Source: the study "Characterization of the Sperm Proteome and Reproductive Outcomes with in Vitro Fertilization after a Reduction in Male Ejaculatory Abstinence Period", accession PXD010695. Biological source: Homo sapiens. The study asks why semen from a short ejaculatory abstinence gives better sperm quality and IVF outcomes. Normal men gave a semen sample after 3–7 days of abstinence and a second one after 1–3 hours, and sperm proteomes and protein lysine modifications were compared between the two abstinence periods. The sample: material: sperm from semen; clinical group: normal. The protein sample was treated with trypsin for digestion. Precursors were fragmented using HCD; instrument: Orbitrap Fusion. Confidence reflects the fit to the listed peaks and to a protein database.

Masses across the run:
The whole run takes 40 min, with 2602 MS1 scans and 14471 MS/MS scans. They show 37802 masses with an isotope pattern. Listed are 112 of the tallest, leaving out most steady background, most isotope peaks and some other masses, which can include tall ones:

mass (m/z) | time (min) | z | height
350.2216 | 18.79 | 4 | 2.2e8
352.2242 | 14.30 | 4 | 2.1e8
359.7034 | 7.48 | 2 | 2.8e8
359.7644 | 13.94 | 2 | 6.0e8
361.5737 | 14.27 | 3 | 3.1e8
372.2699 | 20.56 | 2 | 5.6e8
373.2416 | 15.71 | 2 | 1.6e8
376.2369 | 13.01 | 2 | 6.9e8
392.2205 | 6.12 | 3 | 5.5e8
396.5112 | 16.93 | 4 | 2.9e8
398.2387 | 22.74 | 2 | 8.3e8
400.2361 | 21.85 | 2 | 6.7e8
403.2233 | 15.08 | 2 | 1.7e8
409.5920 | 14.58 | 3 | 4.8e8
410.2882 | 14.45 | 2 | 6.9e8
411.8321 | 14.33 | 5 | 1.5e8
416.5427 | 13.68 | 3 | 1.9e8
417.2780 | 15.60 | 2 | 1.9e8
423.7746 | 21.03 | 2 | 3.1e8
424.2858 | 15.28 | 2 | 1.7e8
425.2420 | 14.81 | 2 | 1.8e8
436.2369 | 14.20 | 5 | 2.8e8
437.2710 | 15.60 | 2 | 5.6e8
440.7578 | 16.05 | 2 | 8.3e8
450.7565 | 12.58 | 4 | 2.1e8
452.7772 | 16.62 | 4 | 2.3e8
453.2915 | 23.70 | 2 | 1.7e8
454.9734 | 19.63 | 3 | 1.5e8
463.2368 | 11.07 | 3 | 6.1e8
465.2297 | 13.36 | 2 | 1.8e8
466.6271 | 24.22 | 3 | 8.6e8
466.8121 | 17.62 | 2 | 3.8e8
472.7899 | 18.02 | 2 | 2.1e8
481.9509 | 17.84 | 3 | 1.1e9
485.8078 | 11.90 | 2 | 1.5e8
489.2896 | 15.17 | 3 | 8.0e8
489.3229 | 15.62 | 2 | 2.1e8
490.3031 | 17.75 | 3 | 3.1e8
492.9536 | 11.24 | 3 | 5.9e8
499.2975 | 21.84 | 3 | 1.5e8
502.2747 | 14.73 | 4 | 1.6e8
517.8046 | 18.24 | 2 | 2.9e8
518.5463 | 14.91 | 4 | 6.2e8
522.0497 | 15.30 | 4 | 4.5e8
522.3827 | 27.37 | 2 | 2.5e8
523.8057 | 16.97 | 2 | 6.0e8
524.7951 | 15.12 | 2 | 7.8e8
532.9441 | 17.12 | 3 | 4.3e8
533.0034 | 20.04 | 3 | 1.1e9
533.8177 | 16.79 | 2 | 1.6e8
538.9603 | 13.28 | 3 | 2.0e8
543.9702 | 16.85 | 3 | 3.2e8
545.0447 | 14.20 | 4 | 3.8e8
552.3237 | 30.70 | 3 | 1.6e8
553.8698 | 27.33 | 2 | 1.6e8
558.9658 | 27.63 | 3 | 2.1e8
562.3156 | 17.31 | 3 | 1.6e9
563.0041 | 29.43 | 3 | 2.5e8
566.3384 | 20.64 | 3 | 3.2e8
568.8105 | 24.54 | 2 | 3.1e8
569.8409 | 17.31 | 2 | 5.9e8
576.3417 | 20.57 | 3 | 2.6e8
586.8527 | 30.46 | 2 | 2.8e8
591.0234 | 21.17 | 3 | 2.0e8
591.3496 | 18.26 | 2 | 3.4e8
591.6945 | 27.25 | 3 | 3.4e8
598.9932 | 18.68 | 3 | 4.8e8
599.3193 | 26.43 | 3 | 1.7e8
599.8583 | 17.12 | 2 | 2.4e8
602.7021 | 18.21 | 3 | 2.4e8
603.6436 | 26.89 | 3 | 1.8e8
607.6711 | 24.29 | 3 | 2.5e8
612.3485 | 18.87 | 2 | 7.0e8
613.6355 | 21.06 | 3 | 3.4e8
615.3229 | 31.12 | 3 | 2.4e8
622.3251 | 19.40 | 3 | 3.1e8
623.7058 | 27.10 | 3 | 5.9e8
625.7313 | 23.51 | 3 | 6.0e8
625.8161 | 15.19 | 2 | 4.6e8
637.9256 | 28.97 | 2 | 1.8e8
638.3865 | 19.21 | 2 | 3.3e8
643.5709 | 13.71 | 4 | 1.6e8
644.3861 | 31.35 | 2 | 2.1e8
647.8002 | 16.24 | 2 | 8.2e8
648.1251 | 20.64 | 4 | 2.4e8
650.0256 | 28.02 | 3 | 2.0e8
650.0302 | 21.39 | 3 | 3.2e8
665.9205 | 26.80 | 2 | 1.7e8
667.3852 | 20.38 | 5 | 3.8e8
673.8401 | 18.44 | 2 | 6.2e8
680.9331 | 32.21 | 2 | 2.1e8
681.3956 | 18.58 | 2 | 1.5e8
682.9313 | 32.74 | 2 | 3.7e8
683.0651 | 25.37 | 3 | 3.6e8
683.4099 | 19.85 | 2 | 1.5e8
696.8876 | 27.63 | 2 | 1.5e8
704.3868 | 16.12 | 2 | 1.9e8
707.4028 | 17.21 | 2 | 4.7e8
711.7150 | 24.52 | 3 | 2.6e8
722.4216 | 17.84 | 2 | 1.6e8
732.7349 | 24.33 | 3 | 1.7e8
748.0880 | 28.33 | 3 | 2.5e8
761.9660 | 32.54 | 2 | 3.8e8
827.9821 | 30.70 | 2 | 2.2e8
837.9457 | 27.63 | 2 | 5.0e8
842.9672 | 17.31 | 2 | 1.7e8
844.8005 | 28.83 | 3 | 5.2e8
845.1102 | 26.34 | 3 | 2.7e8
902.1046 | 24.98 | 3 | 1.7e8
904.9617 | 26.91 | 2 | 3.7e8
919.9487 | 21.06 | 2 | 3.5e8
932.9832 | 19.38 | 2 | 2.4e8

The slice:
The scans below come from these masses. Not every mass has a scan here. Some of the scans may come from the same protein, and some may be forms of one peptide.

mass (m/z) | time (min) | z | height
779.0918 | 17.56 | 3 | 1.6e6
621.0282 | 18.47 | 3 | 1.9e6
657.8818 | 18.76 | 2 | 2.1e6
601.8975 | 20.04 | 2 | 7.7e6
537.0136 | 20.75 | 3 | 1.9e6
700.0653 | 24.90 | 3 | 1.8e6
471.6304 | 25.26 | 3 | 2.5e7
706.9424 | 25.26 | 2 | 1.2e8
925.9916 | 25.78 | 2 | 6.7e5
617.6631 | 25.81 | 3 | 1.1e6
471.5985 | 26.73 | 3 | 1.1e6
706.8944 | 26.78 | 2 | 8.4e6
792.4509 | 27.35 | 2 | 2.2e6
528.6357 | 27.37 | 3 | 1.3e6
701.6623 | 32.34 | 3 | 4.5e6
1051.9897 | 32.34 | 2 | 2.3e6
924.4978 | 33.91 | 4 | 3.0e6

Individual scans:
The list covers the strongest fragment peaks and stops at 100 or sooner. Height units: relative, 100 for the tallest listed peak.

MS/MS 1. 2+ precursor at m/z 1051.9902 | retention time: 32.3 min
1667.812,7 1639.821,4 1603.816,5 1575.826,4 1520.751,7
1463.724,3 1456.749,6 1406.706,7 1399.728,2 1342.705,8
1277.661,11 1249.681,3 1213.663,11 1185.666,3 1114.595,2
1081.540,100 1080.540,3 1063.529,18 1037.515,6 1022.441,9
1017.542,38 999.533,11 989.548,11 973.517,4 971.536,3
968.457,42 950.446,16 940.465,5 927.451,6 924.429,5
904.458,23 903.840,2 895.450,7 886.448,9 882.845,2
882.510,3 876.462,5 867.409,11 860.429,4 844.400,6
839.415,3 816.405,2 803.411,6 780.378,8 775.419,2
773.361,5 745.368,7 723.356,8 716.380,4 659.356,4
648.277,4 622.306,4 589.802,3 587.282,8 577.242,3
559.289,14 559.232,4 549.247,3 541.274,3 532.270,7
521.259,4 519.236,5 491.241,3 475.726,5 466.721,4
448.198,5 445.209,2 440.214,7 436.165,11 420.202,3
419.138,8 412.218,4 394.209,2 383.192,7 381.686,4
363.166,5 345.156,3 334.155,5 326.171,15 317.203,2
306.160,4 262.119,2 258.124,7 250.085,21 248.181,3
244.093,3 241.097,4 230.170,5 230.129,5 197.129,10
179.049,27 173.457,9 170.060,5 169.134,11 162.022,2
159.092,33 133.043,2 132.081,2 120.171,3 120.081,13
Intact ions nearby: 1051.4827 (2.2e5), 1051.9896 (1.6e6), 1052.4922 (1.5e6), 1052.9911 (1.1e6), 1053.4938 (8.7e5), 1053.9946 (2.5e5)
Ion assignments: 179.05: y1; 250.09: y2; 436.17: y3; 1022.44: y9; 317.20: b1; 521.26: b3; 622.31: b4; 723.36: b5; 780.38: b6; 867.41: b7; 968.46: b8; 1081.54: b9; 1277.66: b11; 1406.71: b12; 1463.72: b13; 1520.75: b14; 1667.81: b15; 659.36: b5-CH4SO; 716.38: b6-CH4SO; 803.41: b7-CH4SO; 904.46: b8-CH4SO; 950.45: b8-H2O; 1017.54: b9-CH4SO; 1063.53: b9-H2O; 1114.60: b10-CH4SO; 1213.66: b11-CH4SO; 1342.71: b12-CH4SO; 1399.73: b13-CH4SO; 1456.75: b14-CH4SO; 1603.82: b15-CH4SO; 839.42: a7; 940.47: a8; 1639.82: a15; 169.13: internal PV-CO; 197.13: internal PV; 230.13: internal WA-CO; 244.09: internal EGG; 258.12: internal WA; 262.12: internal GGF; 306.16: internal FW-CO; 326.17: internal PVE; 334.16: internal FW; 383.19: internal PVEG; 440.21: internal PVEGG; 448.20: internal GGFW; 587.28: internal PVEGGF; 120.08: Imm-F; 133.04: Imm-C(cam); 159.09: Imm-W; 230.17: cleaved tag
Match: [+229.1629]-SGM[+15.9949]TTGSTLPVEGGFWAC[+57.0215]
Probability correct: 99%
Protein: L-xylulose reductase (DCXR, Q7Z4W1)

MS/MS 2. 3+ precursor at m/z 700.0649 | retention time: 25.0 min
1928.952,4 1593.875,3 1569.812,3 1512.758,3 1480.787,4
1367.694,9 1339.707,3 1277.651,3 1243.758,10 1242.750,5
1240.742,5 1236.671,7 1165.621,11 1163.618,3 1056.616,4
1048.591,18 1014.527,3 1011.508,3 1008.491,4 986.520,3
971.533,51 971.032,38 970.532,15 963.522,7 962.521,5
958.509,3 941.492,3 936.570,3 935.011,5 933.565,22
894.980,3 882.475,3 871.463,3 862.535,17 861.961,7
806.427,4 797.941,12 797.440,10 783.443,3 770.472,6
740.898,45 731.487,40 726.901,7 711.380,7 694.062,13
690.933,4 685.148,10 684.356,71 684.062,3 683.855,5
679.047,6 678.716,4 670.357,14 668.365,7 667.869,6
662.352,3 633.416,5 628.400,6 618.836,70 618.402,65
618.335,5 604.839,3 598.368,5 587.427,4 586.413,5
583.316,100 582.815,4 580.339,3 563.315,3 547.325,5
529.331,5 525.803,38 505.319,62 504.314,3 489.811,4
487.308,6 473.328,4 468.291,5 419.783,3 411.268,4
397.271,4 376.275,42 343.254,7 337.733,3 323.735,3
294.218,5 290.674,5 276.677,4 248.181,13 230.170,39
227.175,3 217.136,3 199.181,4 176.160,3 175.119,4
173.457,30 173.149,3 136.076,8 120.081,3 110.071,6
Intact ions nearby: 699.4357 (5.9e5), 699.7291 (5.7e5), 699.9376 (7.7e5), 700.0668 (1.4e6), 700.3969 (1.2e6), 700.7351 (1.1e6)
Ion assignments: 376.28: y1; 505.32: y2; 618.40: y3; 731.49: y4; 862.54: y5; 933.57: y6; 1048.59: y7; 1163.62: y8; 1277.65: y9; 587.43: b1; 294.22: b1 2+; 337.73: b2 2+; 411.27: b3 2+; 468.29: b4 2+; 525.80: b5 2+; 1165.62: b6; 583.32: b6 2+; 1236.67: b7; 618.84: b7 2+; 1367.69: b8; 684.36: b8 2+; 1480.79: b9; 740.90: b9 2+; 1593.88: b10; 797.44: b10 2+; 861.96: b11 2+; 487.31: y2-H2O; 1339.71: a8; 694.06: precursor-H2O 3+; 199.18: internal LI-CO; 227.18: internal LI; 120.08: Imm-F; 230.17: cleaved tag; 797.94: b10 2+ 13C
Match: [+229.1629]-K[+229.1629]SFNDDAMLIEK[+229.1629]
Probability correct: 99%
Protein: Methylcrotonoyl-CoA carboxylase subunit alpha, mitochondrial (MCCC1, Q96RQ3)

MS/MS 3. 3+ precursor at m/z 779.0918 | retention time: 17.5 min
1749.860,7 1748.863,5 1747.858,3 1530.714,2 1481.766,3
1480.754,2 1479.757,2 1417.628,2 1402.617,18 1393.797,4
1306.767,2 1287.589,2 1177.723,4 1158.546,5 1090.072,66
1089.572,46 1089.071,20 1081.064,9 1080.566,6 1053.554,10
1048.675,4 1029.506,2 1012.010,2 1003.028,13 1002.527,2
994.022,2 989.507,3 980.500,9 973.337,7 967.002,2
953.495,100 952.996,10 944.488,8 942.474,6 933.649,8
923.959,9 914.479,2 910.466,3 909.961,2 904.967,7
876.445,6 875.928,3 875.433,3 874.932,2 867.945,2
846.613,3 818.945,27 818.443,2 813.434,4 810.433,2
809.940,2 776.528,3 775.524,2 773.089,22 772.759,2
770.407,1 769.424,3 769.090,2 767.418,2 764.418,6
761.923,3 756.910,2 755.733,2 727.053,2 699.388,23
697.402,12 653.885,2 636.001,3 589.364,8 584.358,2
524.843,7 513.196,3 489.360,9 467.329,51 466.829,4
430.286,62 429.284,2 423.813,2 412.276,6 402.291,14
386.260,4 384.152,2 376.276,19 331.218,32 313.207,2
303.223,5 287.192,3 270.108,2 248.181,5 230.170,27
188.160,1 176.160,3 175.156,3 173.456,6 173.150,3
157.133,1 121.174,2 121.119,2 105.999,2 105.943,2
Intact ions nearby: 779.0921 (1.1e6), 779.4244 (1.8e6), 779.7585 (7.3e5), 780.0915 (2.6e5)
Ion assignments: 376.28: y1; 489.36: y2; 846.61: y3; 423.81: y3 2+; 933.65: y4; 467.33: y4 2+; 1048.68: y5; 524.84: y5 2+; 1177.72: y6; 589.36: y6 2+; 1306.77: y7; 653.89: y7 2+; 1393.80: y8; 697.40: y8 2+; 761.92: y9 2+; 818.95: y10 2+; 904.97: y12 2+; 953.50: y13 2+; 636.00: y13 3+; 1003.03: y14 2+; 331.22: b1; 430.29: b2; 584.36: b4; 699.39: b5; 813.43: b6; 942.47: b7; 1029.51: b8; 1158.55: b9; 1287.59: b10; 1402.62: b11; 923.96: b13 2+; 980.50: b14 2+; 809.94: y10-H2O 2+; 810.43: y10-NH3 2+; 867.95: y11-NH3 2+; 944.49: y13-H2O 2+; 994.02: y14-H2O 2+; 412.28: b2-H2O; 303.22: a1; 402.29: a2; 914.48: a7; 773.09: precursor-H2O 3+; 270.11: internal PGD; 384.15: internal PGDN; 513.20: internal PGDNE; 230.17: cleaved tag
Match: [+229.1629]-TVPGDNESEEDSK[+229.1629]IK[+229.1629]
Probability correct: 99%
Protein: Disintegrin and metalloproteinase domain-containing protein 7 (ADAM7, Q9H2U9)

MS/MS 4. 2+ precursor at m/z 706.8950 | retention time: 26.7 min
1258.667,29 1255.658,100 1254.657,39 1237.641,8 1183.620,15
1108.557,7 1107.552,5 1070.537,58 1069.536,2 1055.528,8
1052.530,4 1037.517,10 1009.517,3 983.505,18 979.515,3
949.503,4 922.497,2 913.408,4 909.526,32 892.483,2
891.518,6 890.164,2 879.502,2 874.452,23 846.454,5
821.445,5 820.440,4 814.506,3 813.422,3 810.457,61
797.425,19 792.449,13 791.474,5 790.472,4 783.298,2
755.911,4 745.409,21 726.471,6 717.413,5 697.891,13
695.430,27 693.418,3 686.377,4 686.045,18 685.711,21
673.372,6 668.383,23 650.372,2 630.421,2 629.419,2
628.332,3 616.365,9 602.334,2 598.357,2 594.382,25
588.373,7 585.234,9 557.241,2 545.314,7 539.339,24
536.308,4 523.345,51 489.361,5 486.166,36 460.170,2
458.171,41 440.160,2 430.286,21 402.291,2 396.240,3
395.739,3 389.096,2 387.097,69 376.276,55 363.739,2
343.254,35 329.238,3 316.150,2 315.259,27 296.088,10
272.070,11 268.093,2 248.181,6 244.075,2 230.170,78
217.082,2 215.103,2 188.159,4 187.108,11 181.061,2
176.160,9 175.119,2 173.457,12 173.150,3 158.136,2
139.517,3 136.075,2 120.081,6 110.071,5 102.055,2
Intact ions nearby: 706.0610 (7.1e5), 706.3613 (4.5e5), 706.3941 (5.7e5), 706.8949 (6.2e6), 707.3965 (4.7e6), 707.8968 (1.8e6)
Ion assignments: 376.28: y1; 539.34: y2; 668.38: y3; 797.43: y4; 983.51: y5; 1070.54: y6; 343.25: b1; 430.29: b2; 616.37: b3; 745.41: b4; 874.45: b5; 1037.52: b6; 650.37: y3-H2O; 1052.53: y6-H2O; 598.36: b3-H2O; 315.26: a1; 402.29: a2; 588.37: a3; 717.41: a4; 846.45: a5; 1009.52: a6; 697.89: precursor-H2O 2+; 102.06: Imm-E; 136.08: Imm-Y; 230.17: cleaved tag
Match: [+229.1629]-ISWEEYK[+229.1629]
Probability correct: 99%
Protein: Reticulocalbin-1 (RCN1, Q15293)

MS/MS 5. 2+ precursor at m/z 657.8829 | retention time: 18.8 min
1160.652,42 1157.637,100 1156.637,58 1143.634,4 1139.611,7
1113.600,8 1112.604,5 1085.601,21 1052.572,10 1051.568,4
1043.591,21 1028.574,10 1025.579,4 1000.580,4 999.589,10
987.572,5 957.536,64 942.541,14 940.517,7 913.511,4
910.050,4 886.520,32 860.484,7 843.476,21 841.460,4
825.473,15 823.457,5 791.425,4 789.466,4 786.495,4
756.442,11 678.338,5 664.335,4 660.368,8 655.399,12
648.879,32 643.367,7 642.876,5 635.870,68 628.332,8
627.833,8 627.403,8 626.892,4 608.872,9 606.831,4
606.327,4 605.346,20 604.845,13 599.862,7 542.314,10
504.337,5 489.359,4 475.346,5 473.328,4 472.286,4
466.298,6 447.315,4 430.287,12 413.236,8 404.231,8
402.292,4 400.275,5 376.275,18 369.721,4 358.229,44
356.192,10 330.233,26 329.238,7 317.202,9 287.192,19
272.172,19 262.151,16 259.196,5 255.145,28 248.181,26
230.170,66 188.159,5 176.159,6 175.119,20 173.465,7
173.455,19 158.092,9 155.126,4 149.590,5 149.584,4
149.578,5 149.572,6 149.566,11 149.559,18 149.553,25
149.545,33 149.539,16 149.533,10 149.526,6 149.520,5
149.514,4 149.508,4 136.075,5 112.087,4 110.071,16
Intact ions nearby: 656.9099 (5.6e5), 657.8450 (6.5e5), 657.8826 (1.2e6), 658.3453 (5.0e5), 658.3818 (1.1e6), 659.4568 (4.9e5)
Ion assignments: 175.12: y1; 272.17: y2; 472.29: y4; 660.37: y6; 860.48: y8; 957.54: y9; 1028.57: y10; 287.19: b1; 358.23: b2; 542.31: b4; 655.40: b5; 756.44: b6; 843.48: b7; 942.54: b8; 1043.59: b9; 158.09: y1-NH3; 255.15: y2-NH3; 356.19: y3-NH3; 940.52: y9-NH3; 825.47: b7-H2O; 1025.58: b9-H2O; 259.20: a1; 330.23: a2; 627.40: a5; 648.88: precursor-H2O 2+; 112.09: Imm-R-NH3; 230.17: cleaved tag
Match: [+229.1629]-GAPSITSVTPR
Probability correct: 99%
Protein: TRAF family member-associated NF-kappa-B activator (TANK, Q92844)

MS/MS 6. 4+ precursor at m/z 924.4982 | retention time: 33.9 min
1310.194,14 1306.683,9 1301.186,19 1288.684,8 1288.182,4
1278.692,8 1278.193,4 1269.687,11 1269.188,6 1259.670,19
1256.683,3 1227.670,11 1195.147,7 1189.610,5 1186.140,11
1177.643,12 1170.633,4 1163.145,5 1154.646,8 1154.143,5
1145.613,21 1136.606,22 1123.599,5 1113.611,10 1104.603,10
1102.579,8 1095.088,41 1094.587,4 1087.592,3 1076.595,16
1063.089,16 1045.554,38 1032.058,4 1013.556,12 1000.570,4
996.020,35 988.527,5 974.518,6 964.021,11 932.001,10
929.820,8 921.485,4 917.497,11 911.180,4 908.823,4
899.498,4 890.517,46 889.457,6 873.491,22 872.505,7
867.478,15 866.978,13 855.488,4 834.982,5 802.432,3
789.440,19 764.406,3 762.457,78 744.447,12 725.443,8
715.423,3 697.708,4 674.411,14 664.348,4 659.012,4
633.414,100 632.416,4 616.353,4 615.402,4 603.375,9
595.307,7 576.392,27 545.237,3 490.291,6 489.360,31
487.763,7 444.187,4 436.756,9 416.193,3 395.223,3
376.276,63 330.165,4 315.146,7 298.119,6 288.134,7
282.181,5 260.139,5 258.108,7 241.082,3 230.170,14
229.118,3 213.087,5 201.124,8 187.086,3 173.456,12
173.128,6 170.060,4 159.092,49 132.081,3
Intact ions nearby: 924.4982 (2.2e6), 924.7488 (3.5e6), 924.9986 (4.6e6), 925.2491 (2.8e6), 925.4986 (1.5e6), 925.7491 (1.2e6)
Ion assignments: 376.28: y1; 489.36: y2; 576.39: y3; 633.41: y4; 762.46: y5; 890.52: y6; 1076.60: y7; 1177.64: y8; 1306.68: y9; 490.29: b2; 603.38: b3; 674.41: b4; 789.44: b5; 917.50: b6; 974.52: b7; 1102.58: b8; 1189.61: b9; 866.98: b11 2+; 996.02: b13 2+; 1045.55: b14 2+; 1095.09: b15 2+; 1145.61: b16 2+; 1195.15: b17 2+; 1259.67: b18 2+; 1310.19: b19 2+; 615.40: y4-H2O; 744.45: y5-H2O; 872.51: y6-H2O; 873.49: y6-NH3; 436.76: y6-H2O 2+; 1288.68: y9-H2O; 725.44: b5-CH4SO; 1136.61: b16-H2O 2+; 1186.14: b17-H2O 2+; 1301.19: b19-H2O 2+; 173.13: internal VT-CO; 201.12: internal VT; 229.12: internal EV; 258.11: internal QE; 260.14: internal TW-CO; 288.13: internal TW; 315.15: internal WQ; 330.17: internal TVE; 416.19: internal TWQ; 444.19: internal WQE; 545.24: internal ETWQ; 616.35: internal K[+229.1629]EE; 715.42: internal K[+229.1629]EEV; 802.43: internal WK[+229.1629]EE; 159.09: Imm-W; 230.17: cleaved tag; 867.48: b11 2+ 13C
Match: [+229.1629]-M[+15.9949]LLADQGQSWK[+229.1629]EEVVTVETWQEGSLK[+229.1629]
Probability correct: 99%
Protein: Glutathione S-transferase P (GSTP1, P09211)

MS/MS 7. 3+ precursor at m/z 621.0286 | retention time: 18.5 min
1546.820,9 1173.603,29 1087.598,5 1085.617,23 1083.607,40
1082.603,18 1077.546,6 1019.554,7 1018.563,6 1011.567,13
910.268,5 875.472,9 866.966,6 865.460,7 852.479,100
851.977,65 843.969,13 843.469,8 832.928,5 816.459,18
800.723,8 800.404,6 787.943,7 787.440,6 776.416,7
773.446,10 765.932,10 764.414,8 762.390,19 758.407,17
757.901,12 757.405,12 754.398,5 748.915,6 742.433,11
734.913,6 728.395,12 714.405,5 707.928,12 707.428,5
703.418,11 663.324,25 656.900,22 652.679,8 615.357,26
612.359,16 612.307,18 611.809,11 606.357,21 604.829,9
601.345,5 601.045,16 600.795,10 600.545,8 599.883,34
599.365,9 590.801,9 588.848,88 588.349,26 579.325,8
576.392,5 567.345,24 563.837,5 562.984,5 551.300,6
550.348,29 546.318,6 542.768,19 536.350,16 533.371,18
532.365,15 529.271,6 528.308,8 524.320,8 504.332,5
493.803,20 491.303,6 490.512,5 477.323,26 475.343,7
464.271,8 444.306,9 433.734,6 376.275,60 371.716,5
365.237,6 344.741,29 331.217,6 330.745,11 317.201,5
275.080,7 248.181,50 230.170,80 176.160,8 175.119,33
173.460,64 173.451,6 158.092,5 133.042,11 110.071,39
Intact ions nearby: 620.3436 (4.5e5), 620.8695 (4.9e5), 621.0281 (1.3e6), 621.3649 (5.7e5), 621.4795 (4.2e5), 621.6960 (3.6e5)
Ion assignments: 175.12: y1; 663.32: y5; 762.39: y6; 875.47: y7; 1173.60: y10; 765.93: y11 2+; 331.22: b1; 344.74: b2 2+; 493.80: b5 2+; 550.35: b6 2+; 599.88: b7 2+; 656.90: b8 2+; 707.43: b9 2+; 787.44: b10 2+; 158.09: y1-NH3; 615.36: precursor-NH3 3+; 133.04: Imm-C(cam); 230.17: cleaved tag; 787.94: b10 2+ 13C
Match: [+229.1629]-TK[+229.1629]PSNLVNTC[+57.0215]IR
Probability correct: 99%
Protein: TRAF family member-associated NF-kappa-B activator (TANK, Q92844)

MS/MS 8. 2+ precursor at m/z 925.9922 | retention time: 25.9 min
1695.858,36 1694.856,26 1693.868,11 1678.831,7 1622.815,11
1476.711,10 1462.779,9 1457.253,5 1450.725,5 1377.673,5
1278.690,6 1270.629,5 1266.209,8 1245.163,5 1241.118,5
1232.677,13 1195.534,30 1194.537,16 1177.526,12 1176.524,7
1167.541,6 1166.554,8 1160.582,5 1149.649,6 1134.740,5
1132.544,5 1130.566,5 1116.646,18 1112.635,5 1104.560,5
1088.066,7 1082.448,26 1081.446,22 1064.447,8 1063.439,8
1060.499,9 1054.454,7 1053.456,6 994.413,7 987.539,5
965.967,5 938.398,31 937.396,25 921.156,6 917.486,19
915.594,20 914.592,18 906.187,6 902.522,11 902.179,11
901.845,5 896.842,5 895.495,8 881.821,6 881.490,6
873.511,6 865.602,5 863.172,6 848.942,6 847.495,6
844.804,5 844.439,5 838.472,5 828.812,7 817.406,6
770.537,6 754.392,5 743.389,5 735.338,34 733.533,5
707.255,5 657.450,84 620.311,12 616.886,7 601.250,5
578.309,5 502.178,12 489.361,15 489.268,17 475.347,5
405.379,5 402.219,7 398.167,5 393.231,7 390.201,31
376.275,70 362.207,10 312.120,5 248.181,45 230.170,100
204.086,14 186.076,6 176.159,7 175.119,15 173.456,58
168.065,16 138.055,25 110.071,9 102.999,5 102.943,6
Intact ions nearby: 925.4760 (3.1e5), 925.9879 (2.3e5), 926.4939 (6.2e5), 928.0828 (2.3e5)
Ion assignments: 376.28: y1; 489.36: y2; 657.45: y4; 770.54: y5; 914.59: y7; 1116.65: y9; 390.20: b1; 489.27: b2; 620.31: b3; 735.34: b4; 937.40: b6; 994.41: b7; 1081.45: b8; 1194.54: b9; 1063.44: b8-H2O; 1176.52: b9-H2O; 362.21: a1; 1053.46: a8; 917.49: precursor-NH3 2+; 230.17: cleaved tag; 915.59: y7 13C; 1054.45: a8 13C; 1064.45: b8-H2O 13C; 1082.45: b8 13C
Match: [+229.1629]-C[+57.0215]VMDSDGSIPALK[+229.1629]
Probability correct: 99%
Protein: Disintegrin and metalloproteinase domain-containing protein 7 (ADAM7, Q9H2U9)

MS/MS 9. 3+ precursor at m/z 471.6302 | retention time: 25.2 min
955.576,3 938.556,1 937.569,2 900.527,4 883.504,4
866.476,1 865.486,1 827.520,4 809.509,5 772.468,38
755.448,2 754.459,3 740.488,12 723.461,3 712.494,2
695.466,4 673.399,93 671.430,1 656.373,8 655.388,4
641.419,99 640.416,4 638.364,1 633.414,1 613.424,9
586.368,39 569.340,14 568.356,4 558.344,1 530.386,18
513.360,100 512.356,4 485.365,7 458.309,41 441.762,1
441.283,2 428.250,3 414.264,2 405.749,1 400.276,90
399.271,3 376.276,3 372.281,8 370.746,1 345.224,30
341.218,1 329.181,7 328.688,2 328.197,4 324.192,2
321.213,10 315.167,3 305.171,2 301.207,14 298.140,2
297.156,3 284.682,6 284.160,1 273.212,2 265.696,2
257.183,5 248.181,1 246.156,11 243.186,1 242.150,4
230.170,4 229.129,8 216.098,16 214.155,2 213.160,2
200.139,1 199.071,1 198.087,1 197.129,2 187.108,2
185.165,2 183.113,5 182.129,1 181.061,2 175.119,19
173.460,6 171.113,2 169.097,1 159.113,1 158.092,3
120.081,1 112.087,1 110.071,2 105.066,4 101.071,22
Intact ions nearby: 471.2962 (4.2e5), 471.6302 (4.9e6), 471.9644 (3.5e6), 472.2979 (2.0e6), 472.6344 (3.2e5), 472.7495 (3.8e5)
Ion assignments: 175.12: y1; 246.16: y2; 345.22: y3; 458.31: y4; 586.37: y5; 673.40: y6; 772.47: y7; 900.53: y8; 301.21: b1; 400.28: b2; 513.36: b3; 641.42: b4; 740.49: b5; 827.52: b6; 955.58: b7; 158.09: y1-NH3; 229.13: y2-NH3; 328.20: y3-NH3; 441.28: y4-NH3; 569.34: y5-NH3; 655.39: y6-H2O; 656.37: y6-NH3; 328.69: y6-NH3 2+; 754.46: y7-H2O; 755.45: y7-NH3; 883.50: y8-NH3; 441.76: y8-H2O 2+; 723.46: b5-NH3; 809.51: b6-H2O; 937.57: b7-H2O; 938.56: b7-NH3; 273.21: a1; 372.28: a2; 485.37: a3; 613.42: a4; 712.49: a5; 159.11: internal VS-CO; 169.10: internal VS-H2O; 171.11: internal VA; 185.17: internal VI-CO; 187.11: internal VS; 198.09: internal SQ-H2O; 213.16: internal VI; 214.16: internal IQ-CO; 216.10: internal SQ; 242.15: internal IQ; 297.16: internal QVS-H2O; 315.17: internal QVS; 329.18: internal SQI; 341.22: internal VIQ; 428.25: internal IQVS; 101.07: Imm-Q; 112.09: Imm-R-NH3; 230.17: cleaved tag
Match: [+229.1629]-AVIQVSQIVAR
Probability correct: 99%
Protein: L-xylulose reductase (DCXR, Q7Z4W1)

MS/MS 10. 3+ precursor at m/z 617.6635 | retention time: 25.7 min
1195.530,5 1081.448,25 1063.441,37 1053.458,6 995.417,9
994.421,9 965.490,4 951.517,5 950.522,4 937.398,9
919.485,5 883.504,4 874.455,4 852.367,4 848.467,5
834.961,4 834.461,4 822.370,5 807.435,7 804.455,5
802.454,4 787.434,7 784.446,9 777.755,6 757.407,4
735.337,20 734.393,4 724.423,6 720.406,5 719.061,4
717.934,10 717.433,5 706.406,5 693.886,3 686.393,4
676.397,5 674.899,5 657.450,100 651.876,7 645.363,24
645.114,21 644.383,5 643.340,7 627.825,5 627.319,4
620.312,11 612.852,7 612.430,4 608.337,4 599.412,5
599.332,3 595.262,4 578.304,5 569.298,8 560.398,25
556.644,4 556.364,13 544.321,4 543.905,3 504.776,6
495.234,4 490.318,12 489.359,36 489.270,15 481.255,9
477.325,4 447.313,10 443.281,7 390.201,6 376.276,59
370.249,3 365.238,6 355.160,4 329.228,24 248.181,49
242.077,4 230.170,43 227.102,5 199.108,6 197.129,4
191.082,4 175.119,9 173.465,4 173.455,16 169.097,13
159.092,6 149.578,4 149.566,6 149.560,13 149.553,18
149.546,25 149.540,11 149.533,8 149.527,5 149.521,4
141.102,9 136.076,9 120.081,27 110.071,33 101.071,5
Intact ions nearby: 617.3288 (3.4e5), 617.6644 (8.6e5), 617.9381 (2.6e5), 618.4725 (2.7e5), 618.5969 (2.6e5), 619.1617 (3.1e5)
The same neutral mass as scan 8, in a different charge state and at about the same time. Shared peaks include scan 8's b3, b4, b6, b7, b8, y1, y2 and y4.
Ion assignments: 376.28: y1; 489.36: y2; 560.40: y3; 657.45: y4; 329.23: y4 2+; 390.20: b1; 489.27: b2; 620.31: b3; 735.34: b4; 822.37: b5; 937.40: b6; 994.42: b7; 1081.45: b8; 1063.44: b8-H2O; 1053.46: a8; 230.17: cleaved tag; 995.42: b7 13C
Match: [+229.1629]-C[+57.0215]VMDSDGSIPALK[+229.1629]
Probability correct: 99%
Protein: Disintegrin and metalloproteinase domain-containing protein 7 (ADAM7, Q9H2U9)

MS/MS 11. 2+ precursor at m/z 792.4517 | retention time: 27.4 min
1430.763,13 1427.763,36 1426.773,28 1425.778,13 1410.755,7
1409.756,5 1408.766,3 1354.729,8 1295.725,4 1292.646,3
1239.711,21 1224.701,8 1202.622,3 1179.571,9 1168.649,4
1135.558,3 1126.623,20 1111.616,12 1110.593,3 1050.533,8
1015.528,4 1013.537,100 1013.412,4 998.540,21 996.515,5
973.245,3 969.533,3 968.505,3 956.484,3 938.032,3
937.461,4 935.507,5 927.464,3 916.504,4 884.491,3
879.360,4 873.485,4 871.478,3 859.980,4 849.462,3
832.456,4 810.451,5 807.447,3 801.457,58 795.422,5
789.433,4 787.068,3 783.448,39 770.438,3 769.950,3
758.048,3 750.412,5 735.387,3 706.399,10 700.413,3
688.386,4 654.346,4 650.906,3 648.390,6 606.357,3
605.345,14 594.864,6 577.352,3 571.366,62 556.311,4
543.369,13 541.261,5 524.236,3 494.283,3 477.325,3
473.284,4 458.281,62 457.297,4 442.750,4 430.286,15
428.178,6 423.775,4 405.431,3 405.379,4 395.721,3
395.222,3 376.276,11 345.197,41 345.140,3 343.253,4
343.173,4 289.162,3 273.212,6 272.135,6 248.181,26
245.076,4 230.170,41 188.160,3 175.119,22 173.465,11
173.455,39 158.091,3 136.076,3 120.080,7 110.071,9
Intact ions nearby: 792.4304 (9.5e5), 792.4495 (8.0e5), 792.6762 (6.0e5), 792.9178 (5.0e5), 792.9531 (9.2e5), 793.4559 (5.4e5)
Ion assignments: 175.12: y1; 289.16: y2; 473.28: y4; 700.41: y6; 801.46: y7; 1013.54: y9; 1126.62: y10; 1239.71: y11; 345.20: b1; 458.28: b2; 571.37: b3; 783.45: b5; 884.49: b6; 998.54: b7; 1111.62: b8; 1224.70: b9; 158.09: y1-NH3; 272.14: y2-NH3; 343.17: y3-NH3; 996.52: y9-NH3; 430.29: a2; 543.37: a3; 428.18: internal PDTN; 541.26: internal PDTNI; 654.35: internal PDTNII; 230.17: cleaved tag
Match: [+229.1629]-DLLPDTNIIANR
Probability correct: 99%
Protein: Disintegrin and metalloproteinase domain-containing protein 7 (ADAM7, Q9H2U9)

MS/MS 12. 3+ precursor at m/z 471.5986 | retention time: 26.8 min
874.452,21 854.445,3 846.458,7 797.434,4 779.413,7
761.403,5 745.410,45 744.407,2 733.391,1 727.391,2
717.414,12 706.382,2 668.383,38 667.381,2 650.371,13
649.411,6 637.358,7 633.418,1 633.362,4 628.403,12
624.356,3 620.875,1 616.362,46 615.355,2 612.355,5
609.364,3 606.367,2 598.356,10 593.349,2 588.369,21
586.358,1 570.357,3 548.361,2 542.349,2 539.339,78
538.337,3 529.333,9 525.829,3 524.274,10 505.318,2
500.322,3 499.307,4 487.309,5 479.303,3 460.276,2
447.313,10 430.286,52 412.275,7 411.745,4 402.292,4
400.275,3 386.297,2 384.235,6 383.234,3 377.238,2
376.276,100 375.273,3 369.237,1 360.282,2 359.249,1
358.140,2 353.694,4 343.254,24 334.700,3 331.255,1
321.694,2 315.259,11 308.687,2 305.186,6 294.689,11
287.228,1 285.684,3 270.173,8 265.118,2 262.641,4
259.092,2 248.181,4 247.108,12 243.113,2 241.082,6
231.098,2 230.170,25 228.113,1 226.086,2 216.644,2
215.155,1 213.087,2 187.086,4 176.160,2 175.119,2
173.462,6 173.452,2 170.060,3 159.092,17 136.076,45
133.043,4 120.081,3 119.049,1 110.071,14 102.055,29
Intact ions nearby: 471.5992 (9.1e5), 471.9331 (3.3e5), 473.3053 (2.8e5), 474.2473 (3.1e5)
The same neutral mass as scan 4, in a different charge state and at about the same time. Recurring here: scan 4's b1, b2, b3, b4, b5, y1, y2 and y3.
Ion assignments: 376.28: y1; 539.34: y2; 270.17: y2 2+; 668.38: y3; 343.25: b1; 430.29: b2; 616.36: b3; 745.41: b4; 874.45: b5; 359.25: y1-NH3; 650.37: y3-H2O; 779.41: y4-H2O; 412.28: b2-H2O; 598.36: b3-H2O; 727.39: b4-H2O; 315.26: a1; 402.29: a2; 588.37: a3; 717.41: a4; 846.46: a5; 231.10: internal EE-CO; 241.08: internal EE-H2O; 259.09: internal EE; 102.06: Imm-E; 136.08: Imm-Y; 159.09: Imm-W; 230.17: cleaved tag
Match: [+229.1629]-ISWEEYK[+229.1629]
Probability correct: 99%
Protein: Reticulocalbin-1 (RCN1, Q15293)

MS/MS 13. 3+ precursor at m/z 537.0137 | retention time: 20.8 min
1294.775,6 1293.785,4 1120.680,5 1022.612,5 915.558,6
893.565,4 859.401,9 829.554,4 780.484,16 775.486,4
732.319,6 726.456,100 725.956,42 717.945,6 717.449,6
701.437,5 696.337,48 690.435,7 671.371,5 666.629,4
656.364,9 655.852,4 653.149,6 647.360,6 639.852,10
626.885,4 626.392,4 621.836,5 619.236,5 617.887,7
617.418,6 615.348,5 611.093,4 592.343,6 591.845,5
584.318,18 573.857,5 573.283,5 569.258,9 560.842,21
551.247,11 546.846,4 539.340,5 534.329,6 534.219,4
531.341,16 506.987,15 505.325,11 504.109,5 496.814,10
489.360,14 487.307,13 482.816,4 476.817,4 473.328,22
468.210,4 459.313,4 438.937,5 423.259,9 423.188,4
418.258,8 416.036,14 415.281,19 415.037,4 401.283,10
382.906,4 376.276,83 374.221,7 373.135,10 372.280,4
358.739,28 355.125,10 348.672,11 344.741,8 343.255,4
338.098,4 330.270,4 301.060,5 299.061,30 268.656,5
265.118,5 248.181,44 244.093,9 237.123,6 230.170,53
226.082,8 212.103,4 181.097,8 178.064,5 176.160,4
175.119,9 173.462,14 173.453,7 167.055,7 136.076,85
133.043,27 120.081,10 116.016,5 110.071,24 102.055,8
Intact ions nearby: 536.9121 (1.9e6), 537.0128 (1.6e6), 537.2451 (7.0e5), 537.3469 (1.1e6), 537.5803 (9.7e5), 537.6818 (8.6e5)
Ion assignments: 376.28: y1; 489.36: y2; 617.42: y3; 780.48: y4; 893.57: y5; 1022.61: y6; 358.74: b2 2+; 829.55: b3; 415.28: b3 2+; 496.81: b4 2+; 1120.68: b5; 560.84: b5 2+; 531.34: precursor-NH3 3+; 102.06: Imm-E; 136.08: Imm-Y; 230.17: cleaved tag
Match: [+229.1629]-K[+229.1629]EIYQIK[+229.1629]
Probability correct: 99%
Protein: Protein WWC3 (WWC3, Q9ULE0)

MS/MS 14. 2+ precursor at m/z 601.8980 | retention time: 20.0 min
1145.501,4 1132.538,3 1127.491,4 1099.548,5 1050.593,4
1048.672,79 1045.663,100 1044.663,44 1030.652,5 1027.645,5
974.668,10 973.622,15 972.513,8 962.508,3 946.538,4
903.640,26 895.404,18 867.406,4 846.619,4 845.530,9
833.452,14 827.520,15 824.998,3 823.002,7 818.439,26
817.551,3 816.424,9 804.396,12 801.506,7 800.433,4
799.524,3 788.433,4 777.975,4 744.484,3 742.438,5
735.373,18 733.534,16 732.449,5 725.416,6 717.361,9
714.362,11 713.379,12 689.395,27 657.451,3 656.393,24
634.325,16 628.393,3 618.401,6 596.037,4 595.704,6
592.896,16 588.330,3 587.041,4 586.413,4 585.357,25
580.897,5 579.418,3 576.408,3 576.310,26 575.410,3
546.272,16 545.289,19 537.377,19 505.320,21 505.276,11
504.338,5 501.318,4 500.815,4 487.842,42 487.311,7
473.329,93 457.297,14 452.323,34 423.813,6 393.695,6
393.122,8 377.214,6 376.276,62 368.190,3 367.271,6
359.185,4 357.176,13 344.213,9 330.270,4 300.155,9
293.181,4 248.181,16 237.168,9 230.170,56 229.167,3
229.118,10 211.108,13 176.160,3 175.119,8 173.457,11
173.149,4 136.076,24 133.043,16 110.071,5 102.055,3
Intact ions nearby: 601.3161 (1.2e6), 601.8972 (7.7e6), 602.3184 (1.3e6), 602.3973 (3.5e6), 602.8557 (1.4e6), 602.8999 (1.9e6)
Ion assignments: 376.28: y1; 733.53: y2; 846.62: y3; 903.64: y4; 452.32: y4 2+; 974.67: y5; 487.84: y5 2+; 537.38: y6 2+; 229.12: b2; 300.16: b3; 357.18: b4; 827.52: b6; 211.11: b2-H2O; 102.06: a1; 799.52: a6; 592.90: precursor-H2O 2+; 230.17: cleaved tag
Match: [+42.0106]-SVAGLK[+229.1629]K[+229.1629]
Probability correct: 99%
Protein: Endophilin-A3 (SH3GL3, Q99963) (or a close relative)

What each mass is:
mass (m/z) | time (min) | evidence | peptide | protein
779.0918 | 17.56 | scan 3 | [+229.1629]-TVPGDNESEEDSK[+229.1629]IK[+229.1629] | ADAM7
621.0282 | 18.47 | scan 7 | [+229.1629]-TK[+229.1629]PSNLVNTC[+57.0215]IR | TANK
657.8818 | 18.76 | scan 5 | [+229.1629]-GAPSITSVTPR | TANK
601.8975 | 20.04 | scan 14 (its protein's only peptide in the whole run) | [+42.0106]-SVAGLK[+229.1629]K[+229.1629] | SH3GL3 (or a close relative) (rests on one peptide)
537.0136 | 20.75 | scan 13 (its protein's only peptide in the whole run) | [+229.1629]-K[+229.1629]EIYQIK[+229.1629] | WWC3 (rests on one peptide)
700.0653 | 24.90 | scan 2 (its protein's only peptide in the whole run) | [+229.1629]-K[+229.1629]SFNDDAMLIEK[+229.1629] | MCCC1 (rests on one peptide)
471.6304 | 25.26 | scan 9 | [+229.1629]-AVIQVSQIVAR | DCXR
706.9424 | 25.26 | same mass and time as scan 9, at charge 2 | [+229.1629]-AVIQVSQIVAR | DCXR
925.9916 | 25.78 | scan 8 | [+229.1629]-C[+57.0215]VMDSDGSIPALK[+229.1629] | ADAM7
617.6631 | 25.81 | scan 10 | [+229.1629]-C[+57.0215]VMDSDGSIPALK[+229.1629] | ADAM7
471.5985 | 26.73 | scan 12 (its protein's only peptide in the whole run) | [+229.1629]-ISWEEYK[+229.1629] | RCN1 (rests on one peptide)
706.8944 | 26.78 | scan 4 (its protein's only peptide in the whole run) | [+229.1629]-ISWEEYK[+229.1629] | RCN1 (rests on one peptide)
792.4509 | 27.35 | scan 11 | [+229.1629]-DLLPDTNIIANR | ADAM7
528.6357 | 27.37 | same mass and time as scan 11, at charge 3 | [+229.1629]-DLLPDTNIIANR | ADAM7
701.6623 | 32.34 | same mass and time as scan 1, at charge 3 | [+229.1629]-SGM[+15.9949]TTGSTLPVEGGFWAC[+57.0215] | DCXR
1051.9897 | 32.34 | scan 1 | [+229.1629]-SGM[+15.9949]TTGSTLPVEGGFWAC[+57.0215] | DCXR
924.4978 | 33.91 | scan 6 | [+229.1629]-M[+15.9949]LLADQGQSWK[+229.1629]EEVVTVETWQEGSLK[+229.1629] | GSTP1

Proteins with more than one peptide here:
- Scans 1 and 9: 2 peptides of L-xylulose reductase (DCXR, Q7Z4W1). These scans cover residues 110-120 and 227-244 of its 244 residues.
- Scans 3, 8, 10 and 11: 3 peptides of Disintegrin and metalloproteinase domain-containing protein 7 (ADAM7, Q9H2U9). These scans cover residues 179-193, 321-332 and 357-369 of its 754 residues.
- Scans 5 and 7: 2 peptides of TRAF family member-associated NF-kappa-B activator (TANK, Q92844). These scans cover residues 205-215 and 309-320 of its 425 residues.